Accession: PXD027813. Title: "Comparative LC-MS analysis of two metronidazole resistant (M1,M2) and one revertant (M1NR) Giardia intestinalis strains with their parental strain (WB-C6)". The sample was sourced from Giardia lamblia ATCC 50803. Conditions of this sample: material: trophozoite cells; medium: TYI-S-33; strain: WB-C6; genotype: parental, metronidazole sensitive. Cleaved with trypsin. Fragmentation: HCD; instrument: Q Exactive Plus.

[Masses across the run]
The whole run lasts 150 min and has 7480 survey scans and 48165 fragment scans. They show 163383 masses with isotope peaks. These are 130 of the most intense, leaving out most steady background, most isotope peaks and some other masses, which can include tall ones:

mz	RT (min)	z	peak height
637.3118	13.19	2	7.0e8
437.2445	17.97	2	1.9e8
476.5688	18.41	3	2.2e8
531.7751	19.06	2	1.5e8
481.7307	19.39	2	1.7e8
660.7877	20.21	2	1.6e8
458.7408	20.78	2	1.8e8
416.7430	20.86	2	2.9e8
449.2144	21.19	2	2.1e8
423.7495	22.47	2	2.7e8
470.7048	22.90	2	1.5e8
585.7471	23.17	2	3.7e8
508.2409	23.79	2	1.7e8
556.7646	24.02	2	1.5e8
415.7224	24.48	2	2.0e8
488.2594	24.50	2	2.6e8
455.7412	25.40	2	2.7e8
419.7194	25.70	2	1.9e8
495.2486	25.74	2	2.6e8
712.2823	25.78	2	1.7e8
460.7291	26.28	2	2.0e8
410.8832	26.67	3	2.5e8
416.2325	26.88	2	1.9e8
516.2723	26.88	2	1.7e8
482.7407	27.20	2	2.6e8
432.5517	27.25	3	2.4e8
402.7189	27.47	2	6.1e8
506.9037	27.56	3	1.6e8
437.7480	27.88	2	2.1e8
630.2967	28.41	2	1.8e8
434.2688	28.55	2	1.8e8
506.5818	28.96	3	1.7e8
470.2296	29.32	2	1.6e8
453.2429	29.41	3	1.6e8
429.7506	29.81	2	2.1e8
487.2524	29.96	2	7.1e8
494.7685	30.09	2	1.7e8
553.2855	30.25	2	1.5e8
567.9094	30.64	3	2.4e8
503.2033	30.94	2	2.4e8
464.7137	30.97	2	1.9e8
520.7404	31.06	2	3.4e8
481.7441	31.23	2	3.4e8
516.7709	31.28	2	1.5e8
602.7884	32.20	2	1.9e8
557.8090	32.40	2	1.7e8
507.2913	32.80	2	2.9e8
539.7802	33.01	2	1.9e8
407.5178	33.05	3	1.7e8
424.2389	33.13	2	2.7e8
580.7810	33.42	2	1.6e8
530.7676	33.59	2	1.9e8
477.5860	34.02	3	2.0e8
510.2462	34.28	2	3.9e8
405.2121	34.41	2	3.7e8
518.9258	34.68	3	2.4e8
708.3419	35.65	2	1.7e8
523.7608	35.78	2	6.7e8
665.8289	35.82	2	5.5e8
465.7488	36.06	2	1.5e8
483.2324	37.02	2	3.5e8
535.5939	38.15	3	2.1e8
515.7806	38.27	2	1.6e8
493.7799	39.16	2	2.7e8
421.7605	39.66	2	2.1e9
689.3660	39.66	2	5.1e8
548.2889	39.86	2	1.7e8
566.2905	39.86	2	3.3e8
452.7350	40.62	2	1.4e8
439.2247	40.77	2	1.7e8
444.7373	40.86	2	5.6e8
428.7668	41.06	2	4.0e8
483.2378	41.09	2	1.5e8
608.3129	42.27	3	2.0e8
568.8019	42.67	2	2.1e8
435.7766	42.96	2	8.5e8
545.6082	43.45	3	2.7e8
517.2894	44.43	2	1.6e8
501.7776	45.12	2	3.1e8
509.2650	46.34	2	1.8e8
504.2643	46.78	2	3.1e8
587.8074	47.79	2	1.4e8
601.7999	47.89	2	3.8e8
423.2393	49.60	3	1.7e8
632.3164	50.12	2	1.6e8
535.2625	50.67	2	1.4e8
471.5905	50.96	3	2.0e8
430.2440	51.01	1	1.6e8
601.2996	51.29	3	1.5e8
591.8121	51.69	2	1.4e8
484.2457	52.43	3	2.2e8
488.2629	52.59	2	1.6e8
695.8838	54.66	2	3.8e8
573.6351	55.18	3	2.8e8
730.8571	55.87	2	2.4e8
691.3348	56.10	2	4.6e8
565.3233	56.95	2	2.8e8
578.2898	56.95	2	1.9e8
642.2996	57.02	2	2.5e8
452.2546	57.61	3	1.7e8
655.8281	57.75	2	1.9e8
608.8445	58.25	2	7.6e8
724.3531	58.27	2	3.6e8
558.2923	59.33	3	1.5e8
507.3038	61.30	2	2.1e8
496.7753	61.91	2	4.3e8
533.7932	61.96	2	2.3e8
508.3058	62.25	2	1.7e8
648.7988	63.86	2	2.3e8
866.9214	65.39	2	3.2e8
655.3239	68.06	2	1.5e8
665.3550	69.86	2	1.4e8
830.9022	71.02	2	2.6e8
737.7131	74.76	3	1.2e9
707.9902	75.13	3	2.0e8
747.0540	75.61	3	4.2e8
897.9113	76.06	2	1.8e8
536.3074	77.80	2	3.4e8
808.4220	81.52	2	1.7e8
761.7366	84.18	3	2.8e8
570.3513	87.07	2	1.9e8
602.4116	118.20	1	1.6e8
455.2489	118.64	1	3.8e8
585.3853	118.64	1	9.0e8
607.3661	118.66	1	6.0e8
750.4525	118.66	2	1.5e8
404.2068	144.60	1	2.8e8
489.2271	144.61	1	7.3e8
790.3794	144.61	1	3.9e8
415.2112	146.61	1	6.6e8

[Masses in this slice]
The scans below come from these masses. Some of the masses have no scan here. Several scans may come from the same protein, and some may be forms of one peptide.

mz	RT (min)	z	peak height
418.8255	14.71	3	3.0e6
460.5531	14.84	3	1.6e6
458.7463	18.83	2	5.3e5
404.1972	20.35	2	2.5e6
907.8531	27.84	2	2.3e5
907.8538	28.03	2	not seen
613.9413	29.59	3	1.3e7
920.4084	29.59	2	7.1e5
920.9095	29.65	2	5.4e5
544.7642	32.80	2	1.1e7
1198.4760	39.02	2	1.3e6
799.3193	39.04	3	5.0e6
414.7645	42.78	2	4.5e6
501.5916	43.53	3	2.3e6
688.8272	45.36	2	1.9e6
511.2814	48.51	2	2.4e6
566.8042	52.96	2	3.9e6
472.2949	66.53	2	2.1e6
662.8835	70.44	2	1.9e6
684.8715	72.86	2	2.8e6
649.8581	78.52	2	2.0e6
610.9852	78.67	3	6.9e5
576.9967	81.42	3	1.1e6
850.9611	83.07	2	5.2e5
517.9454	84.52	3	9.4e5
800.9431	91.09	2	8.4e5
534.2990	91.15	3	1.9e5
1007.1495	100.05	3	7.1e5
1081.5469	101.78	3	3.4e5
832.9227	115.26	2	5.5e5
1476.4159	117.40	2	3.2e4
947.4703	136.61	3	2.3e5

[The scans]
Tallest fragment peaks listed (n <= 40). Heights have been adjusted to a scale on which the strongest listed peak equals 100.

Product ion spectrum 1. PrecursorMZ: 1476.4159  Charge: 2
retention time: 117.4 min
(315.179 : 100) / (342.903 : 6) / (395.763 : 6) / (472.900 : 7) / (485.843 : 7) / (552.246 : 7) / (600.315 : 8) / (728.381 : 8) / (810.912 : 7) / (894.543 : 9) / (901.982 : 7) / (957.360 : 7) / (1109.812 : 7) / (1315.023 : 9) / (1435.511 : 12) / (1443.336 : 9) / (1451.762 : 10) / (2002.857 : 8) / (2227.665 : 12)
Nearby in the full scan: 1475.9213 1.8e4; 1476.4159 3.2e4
Explained peaks: nothing assigned
Likeliest peptide: not identified

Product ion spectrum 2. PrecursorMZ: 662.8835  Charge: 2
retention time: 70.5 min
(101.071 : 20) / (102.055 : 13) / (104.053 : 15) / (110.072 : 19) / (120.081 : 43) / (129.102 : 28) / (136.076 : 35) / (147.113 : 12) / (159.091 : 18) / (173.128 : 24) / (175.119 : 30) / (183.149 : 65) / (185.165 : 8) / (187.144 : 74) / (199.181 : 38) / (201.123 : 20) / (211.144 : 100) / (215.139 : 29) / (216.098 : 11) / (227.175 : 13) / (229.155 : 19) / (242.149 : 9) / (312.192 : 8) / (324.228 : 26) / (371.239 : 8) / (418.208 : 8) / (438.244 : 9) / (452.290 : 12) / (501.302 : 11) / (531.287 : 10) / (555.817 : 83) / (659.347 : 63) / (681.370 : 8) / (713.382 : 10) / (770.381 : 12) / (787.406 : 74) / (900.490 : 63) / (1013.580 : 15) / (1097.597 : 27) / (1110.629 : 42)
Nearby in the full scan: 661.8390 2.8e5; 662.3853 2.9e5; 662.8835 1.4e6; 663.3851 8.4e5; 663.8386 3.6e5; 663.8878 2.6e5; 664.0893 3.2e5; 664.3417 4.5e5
Explained peaks:
101.071 → immonium Q
102.055 → immonium E
175.119 → y1
183.149 → internal LP-CO
187.144 → a2
199.181 → internal LI-CO
211.144 → internal LP
215.139 → b2
227.175 → internal LI
242.149 → internal IQ
312.192 → b3
324.228 → internal LPL
418.208 → y3
452.290 → internal PLIQ
531.287 → y4
555.817 → y10++
659.347 → y6
770.381 → y7-NH3
787.406 → y7
900.490 → y8
1013.580 → y9
1110.629 → y10
Likeliest peptide: TLPLIQGAINER [99%]
From: Prefoldin subunit (GL50803_0013904, A0A644FAS5)

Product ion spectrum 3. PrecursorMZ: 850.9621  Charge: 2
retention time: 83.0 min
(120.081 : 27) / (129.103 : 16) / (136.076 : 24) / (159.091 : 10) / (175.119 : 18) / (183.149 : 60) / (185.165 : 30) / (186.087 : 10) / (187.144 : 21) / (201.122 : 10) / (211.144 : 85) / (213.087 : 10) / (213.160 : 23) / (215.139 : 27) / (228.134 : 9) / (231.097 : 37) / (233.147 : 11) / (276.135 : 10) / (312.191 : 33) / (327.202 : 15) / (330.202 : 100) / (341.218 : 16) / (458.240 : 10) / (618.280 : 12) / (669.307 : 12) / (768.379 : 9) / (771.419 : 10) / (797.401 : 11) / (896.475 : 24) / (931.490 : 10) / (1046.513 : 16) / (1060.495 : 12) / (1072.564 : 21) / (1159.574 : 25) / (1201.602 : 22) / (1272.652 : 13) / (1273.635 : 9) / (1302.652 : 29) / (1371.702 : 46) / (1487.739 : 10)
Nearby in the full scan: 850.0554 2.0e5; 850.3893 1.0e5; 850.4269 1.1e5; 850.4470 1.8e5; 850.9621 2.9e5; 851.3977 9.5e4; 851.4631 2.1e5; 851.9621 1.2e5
Explained peaks:
120.081 → immonium F
215.139 → y2-H2O
233.147 → y2
276.135 → b2
312.191 → y3-H2O
330.202 → y3
458.240 → b4-H2O
669.307 → internal PDDEVL
1060.495 → b9
1159.574 → b10
1272.652 → b11
1371.702 → b12
Likeliest peptide: FQSIKPDDEVLVPLT [80%]
From: Prefoldin subunit (GL50803_0013904, A0A644FAS5), if the peptide is right

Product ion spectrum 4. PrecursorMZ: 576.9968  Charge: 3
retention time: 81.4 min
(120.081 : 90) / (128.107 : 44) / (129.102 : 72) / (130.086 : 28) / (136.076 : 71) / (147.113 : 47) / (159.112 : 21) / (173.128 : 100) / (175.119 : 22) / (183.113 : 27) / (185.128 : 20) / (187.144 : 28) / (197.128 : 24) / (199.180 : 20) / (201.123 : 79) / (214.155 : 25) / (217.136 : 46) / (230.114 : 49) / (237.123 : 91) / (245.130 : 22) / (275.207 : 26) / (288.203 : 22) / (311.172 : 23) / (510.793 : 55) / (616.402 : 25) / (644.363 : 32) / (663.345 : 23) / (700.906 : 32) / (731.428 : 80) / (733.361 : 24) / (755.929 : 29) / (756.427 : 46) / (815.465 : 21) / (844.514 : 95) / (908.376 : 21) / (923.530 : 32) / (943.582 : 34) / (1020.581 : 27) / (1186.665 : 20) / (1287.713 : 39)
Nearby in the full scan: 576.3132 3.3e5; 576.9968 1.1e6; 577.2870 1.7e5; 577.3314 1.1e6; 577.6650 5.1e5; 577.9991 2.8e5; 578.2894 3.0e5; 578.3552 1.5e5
Explained peaks:
129.102 → y1-H2O
130.086 → y1-NH3
147.113 → y1
173.128 → a2
183.113 → b2-H2O
201.123 → b2
230.114 → internal TQ
275.207 → y2
311.172 → b3-H2O
616.402 → y5
644.363 → y11++
700.906 → y12++
731.428 → y6
755.929 → y13-H2O++
756.427 → y13-NH3++
815.465 → y14++
844.514 → y7
943.582 → y8
1186.665 → y10
1287.713 → y11
Likeliest peptide: VTQLTDQVIDEVLKK [99%]
From: Tctex-1 family protein (GL50803_004236, A8BVK2)

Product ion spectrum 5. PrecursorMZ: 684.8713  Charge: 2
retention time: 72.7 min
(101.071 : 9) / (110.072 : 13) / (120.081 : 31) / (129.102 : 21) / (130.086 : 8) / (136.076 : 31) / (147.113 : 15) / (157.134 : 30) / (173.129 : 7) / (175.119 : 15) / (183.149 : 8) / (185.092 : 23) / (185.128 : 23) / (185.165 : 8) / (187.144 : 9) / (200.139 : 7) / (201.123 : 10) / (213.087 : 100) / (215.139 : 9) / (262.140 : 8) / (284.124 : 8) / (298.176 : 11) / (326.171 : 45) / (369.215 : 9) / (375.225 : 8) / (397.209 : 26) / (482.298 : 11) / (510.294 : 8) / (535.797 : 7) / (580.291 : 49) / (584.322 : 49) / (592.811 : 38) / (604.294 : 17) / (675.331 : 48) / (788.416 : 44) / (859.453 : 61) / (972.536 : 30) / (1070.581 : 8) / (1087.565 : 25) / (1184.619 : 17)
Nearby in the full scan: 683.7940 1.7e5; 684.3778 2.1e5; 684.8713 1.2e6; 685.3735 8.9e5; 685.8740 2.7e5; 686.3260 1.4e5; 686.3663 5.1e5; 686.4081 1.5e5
Explained peaks:
129.102 → y1-H2O
130.086 → y1-NH3
147.113 → y1
157.134 → a2
185.092 → internal PD-CO
185.128 → b2
213.087 → internal PD
262.140 → y2
284.124 → internal APD
326.171 → internal PDI
369.215 → a4
375.225 → y3
397.209 → b4
482.298 → a5
510.294 → b5
592.811 → y11++
604.294 → y5
675.331 → y6
788.416 → y7
859.453 → y8
972.536 → y9
1087.565 → y10
1184.619 → y11
Likeliest peptide: LAPDIALANDLDK [99%]
From: Uncharacterized protein (GL50803_008460, A8B1T9)

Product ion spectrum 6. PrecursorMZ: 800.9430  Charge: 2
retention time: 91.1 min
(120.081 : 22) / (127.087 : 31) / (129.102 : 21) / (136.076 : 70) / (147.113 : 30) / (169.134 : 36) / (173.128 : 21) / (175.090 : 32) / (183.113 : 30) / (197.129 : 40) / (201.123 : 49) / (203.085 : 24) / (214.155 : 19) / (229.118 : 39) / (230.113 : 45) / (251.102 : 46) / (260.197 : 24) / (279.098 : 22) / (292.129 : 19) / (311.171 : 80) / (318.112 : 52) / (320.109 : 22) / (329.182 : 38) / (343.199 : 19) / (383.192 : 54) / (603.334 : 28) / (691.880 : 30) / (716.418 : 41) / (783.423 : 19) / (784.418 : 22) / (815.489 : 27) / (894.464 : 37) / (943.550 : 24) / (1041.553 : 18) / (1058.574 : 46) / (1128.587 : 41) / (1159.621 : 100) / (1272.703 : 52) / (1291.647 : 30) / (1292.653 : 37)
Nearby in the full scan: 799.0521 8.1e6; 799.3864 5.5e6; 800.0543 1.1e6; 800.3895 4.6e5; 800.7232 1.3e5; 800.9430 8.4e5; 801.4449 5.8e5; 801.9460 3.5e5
Compared with scan 4, the neutral mass is about 128.10 Da lighter. Shared peaks include that scan's b2 and y1. Moved by the same mass: that scan's y6 to 603.334 (y5 here), y7 to 716.418 (y6 here), y8 to 815.489 (y7 here), y10 to 1058.574 (y9 here), y11 to 1159.621 (y10 here).
Explained peaks:
129.102 → y1-H2O
147.113 → y1
173.128 → a2
183.113 → b2-H2O
201.123 → b2
229.118 → internal ID
230.113 → internal TQ
260.197 → y2
311.171 → b3-H2O
329.182 → b3
343.199 → internal TQL
603.334 → y5
691.880 → y12-H2O++
716.418 → y6
815.489 → y7
943.550 → y8
1041.553 → y9-NH3
1058.574 → y9
1159.621 → y10
1272.703 → y11
Likeliest peptide: VTQLTDQVIDEVLK [99%]
From: Tctex-1 family protein (GL50803_004236, A8BVK2)

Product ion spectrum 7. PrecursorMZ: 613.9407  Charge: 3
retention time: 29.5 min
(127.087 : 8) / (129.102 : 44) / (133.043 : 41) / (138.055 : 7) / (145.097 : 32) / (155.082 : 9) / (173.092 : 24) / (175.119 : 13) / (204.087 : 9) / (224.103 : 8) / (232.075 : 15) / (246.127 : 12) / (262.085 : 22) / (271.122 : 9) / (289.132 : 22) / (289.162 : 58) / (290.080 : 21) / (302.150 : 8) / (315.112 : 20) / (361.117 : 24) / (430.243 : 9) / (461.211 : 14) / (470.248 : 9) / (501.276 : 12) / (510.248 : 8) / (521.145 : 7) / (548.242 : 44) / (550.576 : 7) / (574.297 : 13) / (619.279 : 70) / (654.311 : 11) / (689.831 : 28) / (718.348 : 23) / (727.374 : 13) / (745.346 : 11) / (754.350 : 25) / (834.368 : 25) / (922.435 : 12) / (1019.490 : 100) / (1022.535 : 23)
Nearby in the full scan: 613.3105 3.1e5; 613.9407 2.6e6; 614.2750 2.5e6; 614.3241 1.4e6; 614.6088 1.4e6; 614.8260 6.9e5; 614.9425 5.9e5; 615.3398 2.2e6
Explained peaks:
133.043 → immonium C(cam)
145.097 → a2
155.082 → b2-H2O
173.092 → b2
175.119 → y1
232.075 → internal AC[Carbamidomethyl]
262.085 → internal TC[Carbamidomethyl]
289.132 → internal C[Carbamidomethyl]K
289.162 → y2
290.080 → internal C[Carbamidomethyl]E
302.150 → internal PGF
315.112 → b3-H2O
361.117 → internal C[Carbamidomethyl]EA
430.243 → internal KPGF
461.211 → y4
510.248 → y10++
521.145 → internal C[Carbamidomethyl]EAC[Carbamidomethyl]
548.242 → y5
574.297 → y11++
619.279 → y6
654.311 → y12++
689.831 → y13++
718.348 → y7
745.346 → y14-H2O++
754.350 → y14++
834.368 → y15++
922.435 → y9
1019.490 → y10
Likeliest peptide: ATC[Carbamidomethyl]EAC[Carbamidomethyl]KPGFVASGDNR [99%]
From: VSP (GL50803_0033279, A0A644F158)

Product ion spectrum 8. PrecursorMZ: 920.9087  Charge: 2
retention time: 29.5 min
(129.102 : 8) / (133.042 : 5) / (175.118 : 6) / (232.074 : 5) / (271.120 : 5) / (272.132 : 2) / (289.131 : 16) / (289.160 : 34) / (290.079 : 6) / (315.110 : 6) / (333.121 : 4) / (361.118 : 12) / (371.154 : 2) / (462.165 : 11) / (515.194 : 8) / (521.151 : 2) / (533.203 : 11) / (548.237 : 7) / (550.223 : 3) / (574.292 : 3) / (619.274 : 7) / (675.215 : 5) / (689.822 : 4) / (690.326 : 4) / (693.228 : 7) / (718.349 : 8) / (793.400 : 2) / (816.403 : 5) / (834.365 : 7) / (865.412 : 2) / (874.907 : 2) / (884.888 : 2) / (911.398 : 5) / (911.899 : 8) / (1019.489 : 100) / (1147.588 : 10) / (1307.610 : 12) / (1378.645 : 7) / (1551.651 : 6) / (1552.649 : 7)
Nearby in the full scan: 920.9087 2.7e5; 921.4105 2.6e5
Explained peaks:
133.042 → immonium C(cam)
175.118 → y1
232.074 → internal AC[Carbamidomethyl]
272.132 → y2-NH3
289.131 → internal C[Carbamidomethyl]K
289.160 → y2
290.079 → internal C[Carbamidomethyl]E
315.110 → b3-H2O
333.121 → b3
361.118 → internal C[Carbamidomethyl]EA
462.165 → b4
515.194 → b5-H2O
533.203 → b5
548.237 → y5
574.292 → y11++
619.274 → y6
675.215 → b6-H2O
689.822 → y13++
690.326 → y13++ isotope
693.228 → b6
718.349 → y7
834.365 → y15++
865.412 → y8
884.888 → y16++
911.398 → precursor-H2O++
911.899 → precursor-NH3++
1019.489 → y10
1147.588 → y11
1307.610 → y12
1378.645 → y13
1551.651 → b15
1552.649 → b15 isotope
Likeliest peptide: ATC[Carbamidomethyl]EAC[Carbamidomethyl]KPGFVASGDNR picked at isotope +1 [99%]
From: VSP (GL50803_0033279, A0A644F158)

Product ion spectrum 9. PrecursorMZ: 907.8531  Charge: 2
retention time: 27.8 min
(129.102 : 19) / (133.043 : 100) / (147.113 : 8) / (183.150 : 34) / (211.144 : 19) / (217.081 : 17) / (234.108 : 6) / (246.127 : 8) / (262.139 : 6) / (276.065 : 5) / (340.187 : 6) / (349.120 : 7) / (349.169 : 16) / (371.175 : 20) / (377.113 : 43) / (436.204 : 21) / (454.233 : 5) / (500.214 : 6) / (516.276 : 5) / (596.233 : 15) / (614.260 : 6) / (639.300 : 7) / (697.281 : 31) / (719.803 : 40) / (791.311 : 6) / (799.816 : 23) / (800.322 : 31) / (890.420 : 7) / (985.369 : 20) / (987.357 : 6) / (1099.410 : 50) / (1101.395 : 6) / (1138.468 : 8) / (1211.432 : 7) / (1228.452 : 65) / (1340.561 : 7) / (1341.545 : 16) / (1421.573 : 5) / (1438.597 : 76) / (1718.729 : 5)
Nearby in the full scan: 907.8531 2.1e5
Explained peaks:
129.102 → y1-H2O
133.043 → immonium C(cam)
147.113 → y1
183.150 → internal PI-CO
211.144 → internal PI
217.081 → b2
262.139 → y2
276.065 → internal DC[Carbamidomethyl]
340.187 → internal PIE
349.120 → a3
349.169 → y3
371.175 → internal C[Carbamidomethyl]PI
377.113 → b3
436.204 → y4
500.214 → internal C[Carbamidomethyl]PIE
596.233 → y5
614.260 → internal PIENC[Carbamidomethyl]
697.281 → y6
719.803 → y12++
791.311 → y13-NH3++
799.816 → y13++
800.322 → y13++ isotope
985.369 → y8
1099.410 → y9
1101.395 → b9-NH3
1211.432 → y10-NH3
1228.452 → y10
1341.545 → y11
1421.573 → y12-NH3
1438.597 → y12
Likeliest peptide: TDC[Carbamidomethyl]PIENC[Carbamidomethyl]QTC[Carbamidomethyl]SSDK [99%]
From: VSP (GL50803_0033279, A0A644F158)

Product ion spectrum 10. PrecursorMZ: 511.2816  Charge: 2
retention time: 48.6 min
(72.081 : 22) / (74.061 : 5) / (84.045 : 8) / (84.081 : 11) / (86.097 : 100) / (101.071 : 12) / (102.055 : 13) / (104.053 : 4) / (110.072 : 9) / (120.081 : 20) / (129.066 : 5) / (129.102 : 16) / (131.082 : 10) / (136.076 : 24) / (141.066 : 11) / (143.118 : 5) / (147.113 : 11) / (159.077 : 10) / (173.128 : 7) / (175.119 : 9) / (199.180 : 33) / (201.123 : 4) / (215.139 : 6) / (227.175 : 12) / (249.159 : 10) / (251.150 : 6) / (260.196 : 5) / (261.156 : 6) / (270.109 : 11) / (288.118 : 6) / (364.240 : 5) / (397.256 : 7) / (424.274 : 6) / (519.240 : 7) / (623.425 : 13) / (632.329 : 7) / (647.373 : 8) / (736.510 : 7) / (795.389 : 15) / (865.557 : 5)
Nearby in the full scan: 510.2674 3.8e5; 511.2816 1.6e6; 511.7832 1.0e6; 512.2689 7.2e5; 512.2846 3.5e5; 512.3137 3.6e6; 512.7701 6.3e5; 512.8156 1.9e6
Explained peaks:
84.045 → immonium E-H2O
84.081 → immonium K-NH3
86.097 → immonium L/I
102.055 → immonium E
129.102 → y1-H2O
136.076 → immonium Y
147.113 → y1
199.180 → a2
227.175 → b2
261.156 → y2
519.240 → y4
632.329 → y5
795.389 → y6
Likeliest peptide: LLYIEENK [99%]
From: Uncharacterized protein (GL50803_008460, A8B1T9)

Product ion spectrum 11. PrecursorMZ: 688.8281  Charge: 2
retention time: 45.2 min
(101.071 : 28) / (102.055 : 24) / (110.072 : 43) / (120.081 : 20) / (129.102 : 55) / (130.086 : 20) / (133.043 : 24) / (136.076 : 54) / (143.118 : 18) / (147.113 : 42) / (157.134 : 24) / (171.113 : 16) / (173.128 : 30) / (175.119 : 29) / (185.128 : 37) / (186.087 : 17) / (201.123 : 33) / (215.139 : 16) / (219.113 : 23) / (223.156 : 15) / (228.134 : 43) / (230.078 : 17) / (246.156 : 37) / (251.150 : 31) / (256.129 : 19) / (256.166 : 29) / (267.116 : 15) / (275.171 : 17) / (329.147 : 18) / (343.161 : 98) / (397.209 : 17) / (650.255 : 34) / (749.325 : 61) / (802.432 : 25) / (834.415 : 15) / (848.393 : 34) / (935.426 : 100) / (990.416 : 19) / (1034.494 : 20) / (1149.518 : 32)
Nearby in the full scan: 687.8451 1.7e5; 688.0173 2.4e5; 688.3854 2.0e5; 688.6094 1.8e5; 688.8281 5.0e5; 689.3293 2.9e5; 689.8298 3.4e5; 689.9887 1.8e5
Explained peaks:
102.055 → immonium E
133.043 → immonium C(cam)
175.119 → y1
228.134 → b2
246.156 → y2
329.147 → internal NDV
343.161 → b3
650.255 → y5
749.325 → y6
848.393 → y7
935.426 → y8
1034.494 → y9
1149.518 → y10
Likeliest peptide: INDVSVVC[Carbamidomethyl]EDAR [99%]
From: Kinase, CAMK CAMKL (GL50803_0014661, A8BLF9)

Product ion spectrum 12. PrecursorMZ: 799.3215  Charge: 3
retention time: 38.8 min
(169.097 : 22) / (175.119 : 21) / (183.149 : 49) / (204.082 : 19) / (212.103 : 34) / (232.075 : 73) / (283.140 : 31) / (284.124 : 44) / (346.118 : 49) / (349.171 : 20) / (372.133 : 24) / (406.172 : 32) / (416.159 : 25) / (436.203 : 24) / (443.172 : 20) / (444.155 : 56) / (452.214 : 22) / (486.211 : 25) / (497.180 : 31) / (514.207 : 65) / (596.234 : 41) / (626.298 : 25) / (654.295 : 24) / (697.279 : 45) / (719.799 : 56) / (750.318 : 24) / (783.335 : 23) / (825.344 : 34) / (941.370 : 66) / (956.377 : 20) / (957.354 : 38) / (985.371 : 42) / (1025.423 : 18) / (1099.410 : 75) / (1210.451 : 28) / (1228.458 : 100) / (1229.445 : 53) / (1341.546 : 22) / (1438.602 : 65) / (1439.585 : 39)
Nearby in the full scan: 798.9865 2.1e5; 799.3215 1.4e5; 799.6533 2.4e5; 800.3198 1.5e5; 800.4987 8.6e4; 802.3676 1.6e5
Explained peaks:
169.097 → internal PA
204.082 → a2
212.103 → internal NP
232.075 → b2
283.140 → internal NPA
284.124 → internal PAD
346.118 → b3
349.171 → y3
372.133 → internal C[Carbamidomethyl]NP
436.203 → y4
443.172 → b4
444.155 → internal PADC[Carbamidomethyl]
452.214 → internal PAPAD
486.211 → a5
497.180 → b5-NH3
514.207 → b5
596.234 → y5
654.295 → internal PADC[Carbamidomethyl]PI
697.279 → y6
719.799 → y12++
825.344 → y7
941.370 → y16++
957.354 → b9
985.371 → y8
1025.423 → y18++
1099.410 → y9
1210.451 → y10-H2O
1228.458 → y10
1341.546 → y11
1438.602 → y12
Likeliest peptide: AC[Carbamidomethyl]NPAPADC[Carbamidomethyl]PIENC[Carbamidomethyl]QTC[Carbamidomethyl]SSDK picked at isotope +1 [99%]
From: VSP (GL50803_0033279, A0A644F158)

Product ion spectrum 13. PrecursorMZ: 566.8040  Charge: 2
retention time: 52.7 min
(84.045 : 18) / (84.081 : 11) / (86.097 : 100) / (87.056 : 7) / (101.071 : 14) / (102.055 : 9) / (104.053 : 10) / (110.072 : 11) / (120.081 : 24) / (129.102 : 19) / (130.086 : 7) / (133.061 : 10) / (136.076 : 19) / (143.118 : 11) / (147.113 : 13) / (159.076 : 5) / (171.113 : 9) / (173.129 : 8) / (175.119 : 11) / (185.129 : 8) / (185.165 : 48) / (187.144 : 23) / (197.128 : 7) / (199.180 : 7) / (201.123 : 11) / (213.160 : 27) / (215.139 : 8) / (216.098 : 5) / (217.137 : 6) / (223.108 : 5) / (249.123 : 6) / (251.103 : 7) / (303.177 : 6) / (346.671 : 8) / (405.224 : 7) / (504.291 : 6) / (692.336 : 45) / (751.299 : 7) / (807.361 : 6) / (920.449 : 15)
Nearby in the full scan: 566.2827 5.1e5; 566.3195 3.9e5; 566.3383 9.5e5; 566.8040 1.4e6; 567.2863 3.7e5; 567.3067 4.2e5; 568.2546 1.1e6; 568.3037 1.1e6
Explained peaks:
84.045 → immonium E-H2O
86.097 → immonium L/I
101.071 → immonium Q
102.055 → immonium E
136.076 → immonium Y
175.119 → y1
185.165 → a2
213.160 → b2
303.177 → y2
346.671 → y5++
692.336 → y5
807.361 → y6
920.449 → y7
Likeliest peptide: VILDPYEQR [99%]
From: Uncharacterized protein (GL50803_008471, E2RTS9)

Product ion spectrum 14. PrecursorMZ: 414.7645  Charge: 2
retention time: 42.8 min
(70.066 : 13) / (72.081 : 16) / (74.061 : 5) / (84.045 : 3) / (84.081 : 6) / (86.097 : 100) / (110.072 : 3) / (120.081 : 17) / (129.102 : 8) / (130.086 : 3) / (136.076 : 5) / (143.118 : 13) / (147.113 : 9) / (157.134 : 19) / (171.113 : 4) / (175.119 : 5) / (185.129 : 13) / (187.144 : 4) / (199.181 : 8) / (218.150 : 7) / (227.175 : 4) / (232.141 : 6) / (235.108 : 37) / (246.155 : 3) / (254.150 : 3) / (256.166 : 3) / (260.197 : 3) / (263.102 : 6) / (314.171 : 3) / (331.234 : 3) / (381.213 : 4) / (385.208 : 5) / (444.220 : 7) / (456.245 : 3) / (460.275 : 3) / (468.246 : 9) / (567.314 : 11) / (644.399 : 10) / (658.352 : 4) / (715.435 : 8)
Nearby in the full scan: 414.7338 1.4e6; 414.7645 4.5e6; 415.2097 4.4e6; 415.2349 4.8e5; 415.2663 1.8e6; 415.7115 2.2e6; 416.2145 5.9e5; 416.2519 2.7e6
Explained peaks:
84.045 → immonium E-H2O
84.081 → immonium K-NH3
86.097 → immonium L/I
129.102 → y1-H2O
130.086 → y1-NH3
147.113 → y1
157.134 → a2
185.129 → b2
256.166 → b3
260.197 → y2
314.171 → internal AIE
331.234 → y3
385.208 → internal AAIE
460.275 → y4
644.399 → y6
715.435 → y7
Likeliest peptide: IAAIEAIK [99%]
From: Prefoldin subunit (GL50803_0013904, A0A644FAS5)

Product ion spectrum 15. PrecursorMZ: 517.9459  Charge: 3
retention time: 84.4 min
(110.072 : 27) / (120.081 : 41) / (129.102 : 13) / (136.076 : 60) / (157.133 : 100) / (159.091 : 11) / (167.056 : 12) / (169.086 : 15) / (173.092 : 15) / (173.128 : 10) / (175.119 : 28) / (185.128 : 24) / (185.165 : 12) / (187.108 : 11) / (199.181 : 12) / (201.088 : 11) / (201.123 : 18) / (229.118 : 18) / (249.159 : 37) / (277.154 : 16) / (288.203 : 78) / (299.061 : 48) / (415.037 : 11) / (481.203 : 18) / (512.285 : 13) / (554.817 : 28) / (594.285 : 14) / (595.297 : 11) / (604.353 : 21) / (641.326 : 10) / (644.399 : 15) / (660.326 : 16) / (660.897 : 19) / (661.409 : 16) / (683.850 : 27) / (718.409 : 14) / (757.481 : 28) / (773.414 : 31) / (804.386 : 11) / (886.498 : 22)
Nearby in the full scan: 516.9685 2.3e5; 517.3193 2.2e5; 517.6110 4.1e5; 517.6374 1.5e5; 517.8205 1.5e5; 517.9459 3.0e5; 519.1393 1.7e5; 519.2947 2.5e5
Explained peaks:
110.072 → immonium H
157.133 → a2
175.119 → y1
185.128 → b2
288.203 → y2
481.203 → internal DVEH
512.285 → y8++
660.326 → y5
683.850 → y11++
773.414 → y6
886.498 → y7
Likeliest peptide: ALDVEHLLQEDIR picked at isotope +1 [99%]
From: Uncharacterized protein (GL50803_008460, A8B1T9)

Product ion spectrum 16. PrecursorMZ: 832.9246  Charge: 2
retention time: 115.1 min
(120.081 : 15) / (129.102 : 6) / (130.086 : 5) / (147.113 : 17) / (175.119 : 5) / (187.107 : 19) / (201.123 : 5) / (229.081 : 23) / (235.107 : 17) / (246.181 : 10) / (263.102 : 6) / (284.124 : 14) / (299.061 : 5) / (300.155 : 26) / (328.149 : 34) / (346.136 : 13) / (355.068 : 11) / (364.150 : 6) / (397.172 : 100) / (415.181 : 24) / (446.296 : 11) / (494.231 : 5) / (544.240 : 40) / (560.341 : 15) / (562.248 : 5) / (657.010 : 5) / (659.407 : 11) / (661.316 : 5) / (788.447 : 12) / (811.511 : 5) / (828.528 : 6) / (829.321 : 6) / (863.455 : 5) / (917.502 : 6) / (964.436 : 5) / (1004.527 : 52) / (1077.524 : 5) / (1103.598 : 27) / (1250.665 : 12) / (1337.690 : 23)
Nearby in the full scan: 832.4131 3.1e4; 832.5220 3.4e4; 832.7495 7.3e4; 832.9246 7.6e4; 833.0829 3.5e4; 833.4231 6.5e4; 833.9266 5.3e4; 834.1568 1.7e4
Explained peaks:
120.081 → immonium F
129.102 → y1-H2O
130.086 → y1-NH3
147.113 → y1
187.107 → internal VS
201.123 → internal SI
229.081 → b2
235.107 → internal SF
246.181 → y2
300.155 → a3
328.149 → b3
397.172 → b4-H2O
415.181 → b4
446.296 → y4
544.240 → b5-H2O
560.341 → y5
562.248 → b5
659.407 → y6
661.316 → b6
788.447 → y7
917.502 → y8
1004.527 → y9
1103.598 → y10
1250.665 → y11
1337.690 → y12
Likeliest peptide: [Acetyl]-ADVSFVSEEVNSIVK [99%]
From: Tctex-1 family protein (GL50803_004236, A8BVK2)

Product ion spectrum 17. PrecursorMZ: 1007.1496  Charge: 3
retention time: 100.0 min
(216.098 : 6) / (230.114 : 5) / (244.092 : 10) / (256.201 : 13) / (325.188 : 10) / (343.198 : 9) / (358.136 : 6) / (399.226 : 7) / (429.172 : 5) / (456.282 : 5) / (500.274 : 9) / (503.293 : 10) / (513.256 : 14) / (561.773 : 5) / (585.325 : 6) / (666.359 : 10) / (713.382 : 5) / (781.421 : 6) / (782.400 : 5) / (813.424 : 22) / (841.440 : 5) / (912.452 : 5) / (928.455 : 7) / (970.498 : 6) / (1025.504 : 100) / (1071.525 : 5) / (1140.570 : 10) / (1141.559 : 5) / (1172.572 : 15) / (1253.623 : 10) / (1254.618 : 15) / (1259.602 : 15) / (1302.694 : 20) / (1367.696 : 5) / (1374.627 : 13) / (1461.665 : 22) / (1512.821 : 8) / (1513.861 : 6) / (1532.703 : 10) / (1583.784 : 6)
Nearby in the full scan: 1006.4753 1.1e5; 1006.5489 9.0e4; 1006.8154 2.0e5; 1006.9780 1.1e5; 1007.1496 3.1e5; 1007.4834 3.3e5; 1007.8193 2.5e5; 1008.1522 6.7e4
Explained peaks:
216.098 → internal SQ
230.114 → internal TQ
325.188 → b3-H2O
343.198 → b3
456.282 → b4
503.293 → y4
513.256 → y8++
585.325 → b5
666.359 → y5
713.382 → b7
813.424 → y6
841.440 → b8
928.455 → y7
1025.504 → y8
1071.525 → b10
1172.572 → y9
1254.618 → b12-NH3
1259.602 → y10
1374.627 → y11
1461.665 → y12
1532.703 → y13
Likeliest peptide: ITQLEGAQETSLSQASDSFPDFYNTLR picked at isotope +1 [99%]
From: Uncharacterized protein (GL50803_008471, E2RTS9)

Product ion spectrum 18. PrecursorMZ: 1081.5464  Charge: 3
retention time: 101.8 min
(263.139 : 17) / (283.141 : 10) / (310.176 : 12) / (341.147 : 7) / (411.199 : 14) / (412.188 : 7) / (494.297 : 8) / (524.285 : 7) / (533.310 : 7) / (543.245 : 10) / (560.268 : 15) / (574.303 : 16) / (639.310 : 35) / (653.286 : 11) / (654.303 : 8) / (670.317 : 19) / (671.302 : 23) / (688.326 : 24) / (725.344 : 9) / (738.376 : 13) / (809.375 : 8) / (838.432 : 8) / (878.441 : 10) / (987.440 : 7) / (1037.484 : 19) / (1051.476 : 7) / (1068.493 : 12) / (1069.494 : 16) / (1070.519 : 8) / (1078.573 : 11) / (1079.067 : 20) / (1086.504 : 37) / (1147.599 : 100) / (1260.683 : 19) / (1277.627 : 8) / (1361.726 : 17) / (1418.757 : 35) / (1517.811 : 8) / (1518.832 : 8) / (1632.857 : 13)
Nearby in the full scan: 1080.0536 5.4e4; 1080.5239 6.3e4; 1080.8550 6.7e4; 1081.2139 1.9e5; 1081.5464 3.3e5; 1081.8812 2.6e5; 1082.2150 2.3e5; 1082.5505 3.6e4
Explained peaks:
283.141 → internal PGQ
310.176 → y2
341.147 → internal PNE
411.199 → internal PGQQ
494.297 → y4
524.285 → internal PGQQL
543.245 → b6-NH3
560.268 → b6
574.303 → y10++
639.310 → internal PGQQLD
670.317 → b7-H2O
671.302 → b7-NH3
688.326 → b7
987.440 → b10
1068.493 → b11-H2O
1069.494 → b11-H2O isotope
1078.573 → y20++
1079.067 → y20++ isotope
1086.504 → b11
1147.599 → y10
1260.683 → y11
1361.726 → y12
1418.757 → y13
1517.811 → y14
1632.857 → y15
Likeliest peptide: TGTSNVQPSDVPGQQLDVGTLPNEALEAIYK picked at isotope +1 [90%]
From: Prefoldin subunit (GL50803_0013904, A0A644FAS5)

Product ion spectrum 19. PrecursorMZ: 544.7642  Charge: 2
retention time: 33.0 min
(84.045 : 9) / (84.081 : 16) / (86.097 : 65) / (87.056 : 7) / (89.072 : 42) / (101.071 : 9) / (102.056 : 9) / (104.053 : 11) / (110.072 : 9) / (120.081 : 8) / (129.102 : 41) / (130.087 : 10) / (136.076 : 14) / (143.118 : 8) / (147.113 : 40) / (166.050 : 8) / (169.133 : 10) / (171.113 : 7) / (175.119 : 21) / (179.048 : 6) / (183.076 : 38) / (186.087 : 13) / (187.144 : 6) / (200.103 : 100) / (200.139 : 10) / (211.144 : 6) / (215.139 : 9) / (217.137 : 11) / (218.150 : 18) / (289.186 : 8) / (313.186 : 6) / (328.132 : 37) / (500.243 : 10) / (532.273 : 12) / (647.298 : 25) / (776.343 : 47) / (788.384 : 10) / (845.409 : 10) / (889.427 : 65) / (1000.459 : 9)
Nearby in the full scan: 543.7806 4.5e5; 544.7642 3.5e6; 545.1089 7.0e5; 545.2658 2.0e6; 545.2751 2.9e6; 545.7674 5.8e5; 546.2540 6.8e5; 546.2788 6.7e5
Explained peaks:
84.045 → immonium E-H2O
86.097 → immonium L/I
101.071 → immonium Q
102.056 → immonium E
175.119 → y1
183.076 → b2-NH3
200.103 → b2
313.186 → b3
500.243 → y8-H2O++
532.273 → y4
647.298 → y5
776.343 → y6
889.427 → y7
1000.459 → y8-NH3
Likeliest peptide: AQIEDEVER [99%]
From: Prefoldin subunit (GL50803_0013904, A0A644FAS5)

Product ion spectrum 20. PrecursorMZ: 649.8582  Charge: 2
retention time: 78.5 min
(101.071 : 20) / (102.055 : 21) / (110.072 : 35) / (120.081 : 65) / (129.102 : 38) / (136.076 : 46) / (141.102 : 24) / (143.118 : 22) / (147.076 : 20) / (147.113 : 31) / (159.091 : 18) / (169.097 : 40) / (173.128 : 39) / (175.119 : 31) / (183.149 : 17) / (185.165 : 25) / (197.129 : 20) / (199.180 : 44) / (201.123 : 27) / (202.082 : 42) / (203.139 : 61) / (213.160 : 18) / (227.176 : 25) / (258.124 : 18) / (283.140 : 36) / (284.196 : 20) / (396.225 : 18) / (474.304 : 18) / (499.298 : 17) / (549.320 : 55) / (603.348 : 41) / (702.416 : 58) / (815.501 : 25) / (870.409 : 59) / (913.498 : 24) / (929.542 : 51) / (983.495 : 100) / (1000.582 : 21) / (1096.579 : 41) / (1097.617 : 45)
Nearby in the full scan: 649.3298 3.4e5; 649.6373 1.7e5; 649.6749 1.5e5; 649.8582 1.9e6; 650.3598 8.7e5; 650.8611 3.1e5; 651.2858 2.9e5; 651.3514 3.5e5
Explained peaks:
102.055 → immonium E
175.119 → y1
202.082 → b2
283.140 → internal NPA
396.225 → internal PANL
474.304 → y4
549.320 → y10++
603.348 → y5
702.416 → y6
815.501 → y7
929.542 → y8
1000.582 → y9
Likeliest peptide: SNPANLVESIVR [99%]
From: Cytochrome b5 domain-containing protein 1 (GL50803_0017116, A8B5W2)

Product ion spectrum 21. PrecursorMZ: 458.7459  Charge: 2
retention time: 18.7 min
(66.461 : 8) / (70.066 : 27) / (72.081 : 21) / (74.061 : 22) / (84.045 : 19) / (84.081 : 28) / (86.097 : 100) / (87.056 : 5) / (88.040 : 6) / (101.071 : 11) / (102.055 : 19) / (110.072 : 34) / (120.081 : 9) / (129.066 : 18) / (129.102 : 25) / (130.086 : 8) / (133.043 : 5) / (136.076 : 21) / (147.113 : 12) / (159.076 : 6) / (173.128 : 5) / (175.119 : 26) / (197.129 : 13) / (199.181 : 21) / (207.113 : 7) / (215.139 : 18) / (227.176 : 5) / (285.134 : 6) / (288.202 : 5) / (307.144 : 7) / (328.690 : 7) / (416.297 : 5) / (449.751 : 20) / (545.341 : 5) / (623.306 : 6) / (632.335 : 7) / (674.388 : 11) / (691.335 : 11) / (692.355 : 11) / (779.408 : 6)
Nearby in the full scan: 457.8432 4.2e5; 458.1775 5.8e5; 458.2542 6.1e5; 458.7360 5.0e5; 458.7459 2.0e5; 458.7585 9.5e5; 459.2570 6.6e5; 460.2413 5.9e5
Explained peaks:
84.045 → immonium E-H2O
84.081 → immonium K-NH3
86.097 → immonium L/I
87.056 → immonium N
101.071 → a1
102.055 → immonium E
175.119 → y1
328.690 → y5-H2O++
416.297 → y3
545.341 → y4
674.388 → y5
Likeliest peptide: QNEELKR [95%]
From: Ankyrin repeat protein 1 (GL50803_0016672, A8B4G2)

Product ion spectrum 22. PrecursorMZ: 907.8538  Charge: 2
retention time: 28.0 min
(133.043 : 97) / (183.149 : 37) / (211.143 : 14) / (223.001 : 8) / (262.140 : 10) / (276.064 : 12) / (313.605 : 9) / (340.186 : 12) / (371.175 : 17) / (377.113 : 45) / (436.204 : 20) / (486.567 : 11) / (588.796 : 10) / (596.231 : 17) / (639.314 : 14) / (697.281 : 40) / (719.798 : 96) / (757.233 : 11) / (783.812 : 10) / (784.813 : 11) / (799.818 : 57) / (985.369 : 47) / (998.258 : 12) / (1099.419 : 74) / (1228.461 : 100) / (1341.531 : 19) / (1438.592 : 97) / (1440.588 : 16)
The same precursor as scan 9 and at about the same time. Recurring here: scan 9's y6, y8, y9, y10, y11, y12, y12++ and y13++.
Explained peaks:
133.043 → immonium C(cam)
183.149 → internal PI-CO
211.143 → internal PI
262.140 → y2
276.064 → internal DC[Carbamidomethyl]
340.186 → internal PIE
371.175 → internal C[Carbamidomethyl]PI
377.113 → b3
436.204 → y4
596.231 → y5
697.281 → y6
719.798 → y12++
799.818 → y13++
985.369 → y8
1099.419 → y9
1228.461 → y10
1341.531 → y11
1438.592 → y12
Likeliest peptide: TDC[Carbamidomethyl]PIENC[Carbamidomethyl]QTC[Carbamidomethyl]SSDK [99%]
From: VSP (GL50803_0033279, A0A644F158)

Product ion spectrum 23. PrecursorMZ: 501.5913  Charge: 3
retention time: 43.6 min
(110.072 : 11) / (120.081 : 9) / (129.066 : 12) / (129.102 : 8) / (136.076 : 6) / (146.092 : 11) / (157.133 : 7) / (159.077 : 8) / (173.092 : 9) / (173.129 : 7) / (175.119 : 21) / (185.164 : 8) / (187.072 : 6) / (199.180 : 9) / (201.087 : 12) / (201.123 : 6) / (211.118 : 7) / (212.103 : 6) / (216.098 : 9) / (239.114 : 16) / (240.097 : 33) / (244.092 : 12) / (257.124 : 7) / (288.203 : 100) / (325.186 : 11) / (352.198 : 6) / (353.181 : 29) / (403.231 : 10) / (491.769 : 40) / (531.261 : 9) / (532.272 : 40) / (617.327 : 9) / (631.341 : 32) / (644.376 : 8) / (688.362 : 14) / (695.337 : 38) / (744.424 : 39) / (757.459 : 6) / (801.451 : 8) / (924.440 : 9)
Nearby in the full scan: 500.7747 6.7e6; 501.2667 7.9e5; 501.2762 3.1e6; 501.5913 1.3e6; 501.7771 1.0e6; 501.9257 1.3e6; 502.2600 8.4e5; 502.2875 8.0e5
Explained peaks:
110.072 → immonium H
136.076 → immonium Y
173.129 → a2
175.119 → y1
201.123 → b2
531.261 → y8++
695.337 → y11++
924.440 → y7
Likeliest peptide: ISQLHDEIQTYR [90%]
From: Uncharacterized protein (GL50803_008460, A8B1T9)

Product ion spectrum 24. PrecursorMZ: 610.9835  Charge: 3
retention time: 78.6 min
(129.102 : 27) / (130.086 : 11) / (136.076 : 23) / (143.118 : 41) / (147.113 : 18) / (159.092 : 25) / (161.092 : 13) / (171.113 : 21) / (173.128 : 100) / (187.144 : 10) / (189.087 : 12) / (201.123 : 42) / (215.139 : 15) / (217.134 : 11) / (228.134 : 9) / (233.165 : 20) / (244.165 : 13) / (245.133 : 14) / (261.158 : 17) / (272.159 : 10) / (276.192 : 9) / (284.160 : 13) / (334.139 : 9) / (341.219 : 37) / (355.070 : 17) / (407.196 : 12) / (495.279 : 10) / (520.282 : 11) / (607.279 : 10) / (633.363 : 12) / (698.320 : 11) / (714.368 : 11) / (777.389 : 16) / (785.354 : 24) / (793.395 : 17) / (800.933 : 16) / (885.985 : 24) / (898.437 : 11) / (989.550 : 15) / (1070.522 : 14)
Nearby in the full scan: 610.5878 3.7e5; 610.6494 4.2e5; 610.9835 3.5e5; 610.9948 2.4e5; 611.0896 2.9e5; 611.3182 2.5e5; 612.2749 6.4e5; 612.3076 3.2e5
Explained peaks:
129.102 → y1-H2O
130.086 → y1-NH3
147.113 → y1
161.092 → a2
189.087 → b2
261.158 → y2
272.159 → internal AIS
284.160 → b3-H2O
698.320 → y7
714.368 → y14++
785.354 → y8
898.437 → y9
1070.522 → y11
Likeliest peptide: TSLTPFLTAISGDGAHNK picked at isotope +1 [90%]
From: Uncharacterized protein (GL50803_008471, E2RTS9)

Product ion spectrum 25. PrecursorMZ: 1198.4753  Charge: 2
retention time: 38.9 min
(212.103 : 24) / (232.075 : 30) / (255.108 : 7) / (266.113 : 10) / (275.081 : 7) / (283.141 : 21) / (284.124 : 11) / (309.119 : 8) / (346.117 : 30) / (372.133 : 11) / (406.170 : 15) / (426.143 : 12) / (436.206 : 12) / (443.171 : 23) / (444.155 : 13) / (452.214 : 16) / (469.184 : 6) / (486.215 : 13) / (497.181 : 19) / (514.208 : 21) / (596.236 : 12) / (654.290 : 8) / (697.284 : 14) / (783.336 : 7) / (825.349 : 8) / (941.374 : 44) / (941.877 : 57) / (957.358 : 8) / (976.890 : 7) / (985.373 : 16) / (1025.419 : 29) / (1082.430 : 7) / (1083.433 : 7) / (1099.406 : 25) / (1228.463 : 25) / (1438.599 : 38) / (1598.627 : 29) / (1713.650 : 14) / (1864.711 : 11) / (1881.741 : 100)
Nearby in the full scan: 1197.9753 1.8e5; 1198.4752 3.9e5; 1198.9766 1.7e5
Explained peaks:
212.103 → internal NP
232.075 → b2
275.081 → internal C[Carbamidomethyl]N
283.141 → internal NPA
284.124 → internal PAD
346.117 → b3
372.133 → internal C[Carbamidomethyl]NP
426.143 → b4-NH3
436.206 → y4
443.171 → b4
444.155 → internal PADC[Carbamidomethyl]
452.214 → internal PAPAD
486.215 → a5
497.181 → b5-NH3
514.208 → b5
596.236 → y5
654.290 → internal PADC[Carbamidomethyl]PI
697.284 → y6
825.349 → y7
941.374 → y16++
941.877 → y16++ isotope
957.358 → b9
976.890 → y17++
985.373 → y8
1025.419 → y18++
1082.430 → y19++
1099.406 → y9
1228.463 → y10
1438.599 → y12
1598.627 → y13
1713.650 → y14
1864.711 → y16-NH3
1881.741 → y16
Likeliest peptide: AC[Carbamidomethyl]NPAPADC[Carbamidomethyl]PIENC[Carbamidomethyl]QTC[Carbamidomethyl]SSDK picked at isotope +1 [99%]
From: VSP (GL50803_0033279, A0A644F158)

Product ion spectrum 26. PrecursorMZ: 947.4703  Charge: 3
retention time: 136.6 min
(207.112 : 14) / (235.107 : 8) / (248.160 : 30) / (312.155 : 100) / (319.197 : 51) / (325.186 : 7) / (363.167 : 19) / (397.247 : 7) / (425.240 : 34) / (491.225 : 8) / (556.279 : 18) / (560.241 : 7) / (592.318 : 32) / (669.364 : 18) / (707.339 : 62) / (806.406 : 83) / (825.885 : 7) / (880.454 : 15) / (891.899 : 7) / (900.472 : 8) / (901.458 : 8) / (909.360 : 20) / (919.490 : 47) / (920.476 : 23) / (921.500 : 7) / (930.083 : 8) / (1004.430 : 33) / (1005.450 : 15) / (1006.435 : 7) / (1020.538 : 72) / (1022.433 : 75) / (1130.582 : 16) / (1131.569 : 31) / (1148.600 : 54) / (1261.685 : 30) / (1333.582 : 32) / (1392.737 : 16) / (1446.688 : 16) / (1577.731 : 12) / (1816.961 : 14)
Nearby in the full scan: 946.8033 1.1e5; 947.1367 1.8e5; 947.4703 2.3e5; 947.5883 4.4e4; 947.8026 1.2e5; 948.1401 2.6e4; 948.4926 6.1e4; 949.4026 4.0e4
Explained peaks:
207.112 → a2
235.107 → b2
248.160 → y2
312.155 → internal PVD
319.197 → y3
363.167 → b3
425.240 → internal DIPV
491.225 → b5
556.279 → internal PVDLM
592.318 → y5
669.364 → internal PVDLMI
707.339 → y6
806.406 → y7
900.472 → y16-NH3++
909.360 → b9
919.490 → y8
1004.430 → b10-H2O
1020.538 → y9
1022.433 → b10
1130.582 → y10-H2O
1131.569 → y10-NH3
1148.600 → y10
1261.685 → y11
1333.582 → b13
1392.737 → y12
1446.688 → b14
1577.731 → b15
1816.961 → y16
Likeliest peptide: AYQGATSDDIPVDLMIQTLVDC[Carbamidomethyl]IATK picked at isotope +2 [99%]
From: Uncharacterized protein (GL50803_008460, A8B1T9)

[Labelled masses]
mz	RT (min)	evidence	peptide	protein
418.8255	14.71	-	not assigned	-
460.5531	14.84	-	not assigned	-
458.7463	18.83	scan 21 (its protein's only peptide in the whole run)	QNEELKR	Ankyrin repeat protein 1 (A8B4G2) (rests on one peptide)
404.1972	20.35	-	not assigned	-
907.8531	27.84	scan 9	TDC[Carbamidomethyl]PIENC[Carbamidomethyl]QTC[Carbamidomethyl]SSDK	VSP (A0A644F158)
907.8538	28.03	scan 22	TDC[Carbamidomethyl]PIENC[Carbamidomethyl]QTC[Carbamidomethyl]SSDK	VSP (A0A644F158)
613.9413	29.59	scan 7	ATC[Carbamidomethyl]EAC[Carbamidomethyl]KPGFVASGDNR	VSP (A0A644F158)
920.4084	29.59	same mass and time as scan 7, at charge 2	ATC[Carbamidomethyl]EAC[Carbamidomethyl]KPGFVASGDNR	VSP (A0A644F158)
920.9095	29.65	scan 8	ATC[Carbamidomethyl]EAC[Carbamidomethyl]KPGFVASGDNR picked at isotope +1	VSP (A0A644F158)
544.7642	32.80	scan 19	AQIEDEVER	Prefoldin subunit (A0A644FAS5)
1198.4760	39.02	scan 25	AC[Carbamidomethyl]NPAPADC[Carbamidomethyl]PIENC[Carbamidomethyl]QTC[Carbamidomethyl]SSDK picked at isotope +1	VSP (A0A644F158)
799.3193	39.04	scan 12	AC[Carbamidomethyl]NPAPADC[Carbamidomethyl]PIENC[Carbamidomethyl]QTC[Carbamidomethyl]SSDK picked at isotope +1	VSP (A0A644F158)
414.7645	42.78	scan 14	IAAIEAIK	Prefoldin subunit (A0A644FAS5)
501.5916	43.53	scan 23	ISQLHDEIQTYR	Uncharacterized protein (A8B1T9)
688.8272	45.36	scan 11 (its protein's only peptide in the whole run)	INDVSVVC[Carbamidomethyl]EDAR	Kinase, CAMK CAMKL (A8BLF9) (rests on one peptide)
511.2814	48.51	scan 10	LLYIEENK	Uncharacterized protein (A8B1T9)
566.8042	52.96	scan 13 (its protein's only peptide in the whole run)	VILDPYEQR	Uncharacterized protein (E2RTS9) (rests on one peptide)
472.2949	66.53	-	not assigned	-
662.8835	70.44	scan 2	TLPLIQGAINER	Prefoldin subunit (A0A644FAS5)
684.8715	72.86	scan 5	LAPDIALANDLDK	Uncharacterized protein (A8B1T9)
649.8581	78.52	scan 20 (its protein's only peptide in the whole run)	SNPANLVESIVR	Cytochrome b5 domain-containing protein 1 (A8B5W2) (rests on one peptide)
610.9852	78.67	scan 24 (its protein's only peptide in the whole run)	TSLTPFLTAISGDGAHNK picked at isotope +1	Uncharacterized protein (E2RTS9) (rests on one peptide)
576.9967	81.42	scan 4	VTQLTDQVIDEVLKK	Tctex-1 family protein (A8BVK2)
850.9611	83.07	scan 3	FQSIKPDDEVLVPLT (uncertain)	Prefoldin subunit (A0A644FAS5), if the peptide is right
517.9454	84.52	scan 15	ALDVEHLLQEDIR picked at isotope +1	Uncharacterized protein (A8B1T9)
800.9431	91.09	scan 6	VTQLTDQVIDEVLK	Tctex-1 family protein (A8BVK2)
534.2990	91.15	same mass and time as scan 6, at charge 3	VTQLTDQVIDEVLK	Tctex-1 family protein (A8BVK2)
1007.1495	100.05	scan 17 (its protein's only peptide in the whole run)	ITQLEGAQETSLSQASDSFPDFYNTLR picked at isotope +1	Uncharacterized protein (E2RTS9) (rests on one peptide)
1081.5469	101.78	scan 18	TGTSNVQPSDVPGQQLDVGTLPNEALEAIYK picked at isotope +1	Prefoldin subunit (A0A644FAS5)
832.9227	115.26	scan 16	[Acetyl]-ADVSFVSEEVNSIVK	Tctex-1 family protein (A8BVK2)
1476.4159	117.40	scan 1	not assigned	-
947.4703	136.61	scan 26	AYQGATSDDIPVDLMIQTLVDC[Carbamidomethyl]IATK picked at isotope +2	Uncharacterized protein (A8B1T9)

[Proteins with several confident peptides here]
- Scans 2, 14, 18 and 19: 4 peptides of Prefoldin subunit (GL50803_0013904, A0A644FAS5). These scans cover residues 2-32, 44-63 and 141-149 of its 159 residues. Scan 3 may belong here too.
- Scans 4, 6 and 16: 3 peptides of Tctex-1 family protein (GL50803_004236, A8BVK2). These scans cover residues 2-16 and 33-47 of its 107 residues.
- Scans 5, 10, 15, 23 and 26: 5 peptides of Uncharacterized protein (GL50803_008460, A8B1T9). These scans cover residues 15-27, 39-51, 664-675, 694-719 and 770-777 of its 831 residues.
- Scans 7, 8, 9, 12, 22 and 25: 3 peptides of VSP (GL50803_0033279, A0A644F158). These scans cover residues 21-73 of its 900 residues.
- Scans 13, 17 and 24: 3 peptides of Uncharacterized protein (GL50803_008471, E2RTS9). These scans cover residues 299-325, 331-348 and 417-425 of its 451 residues.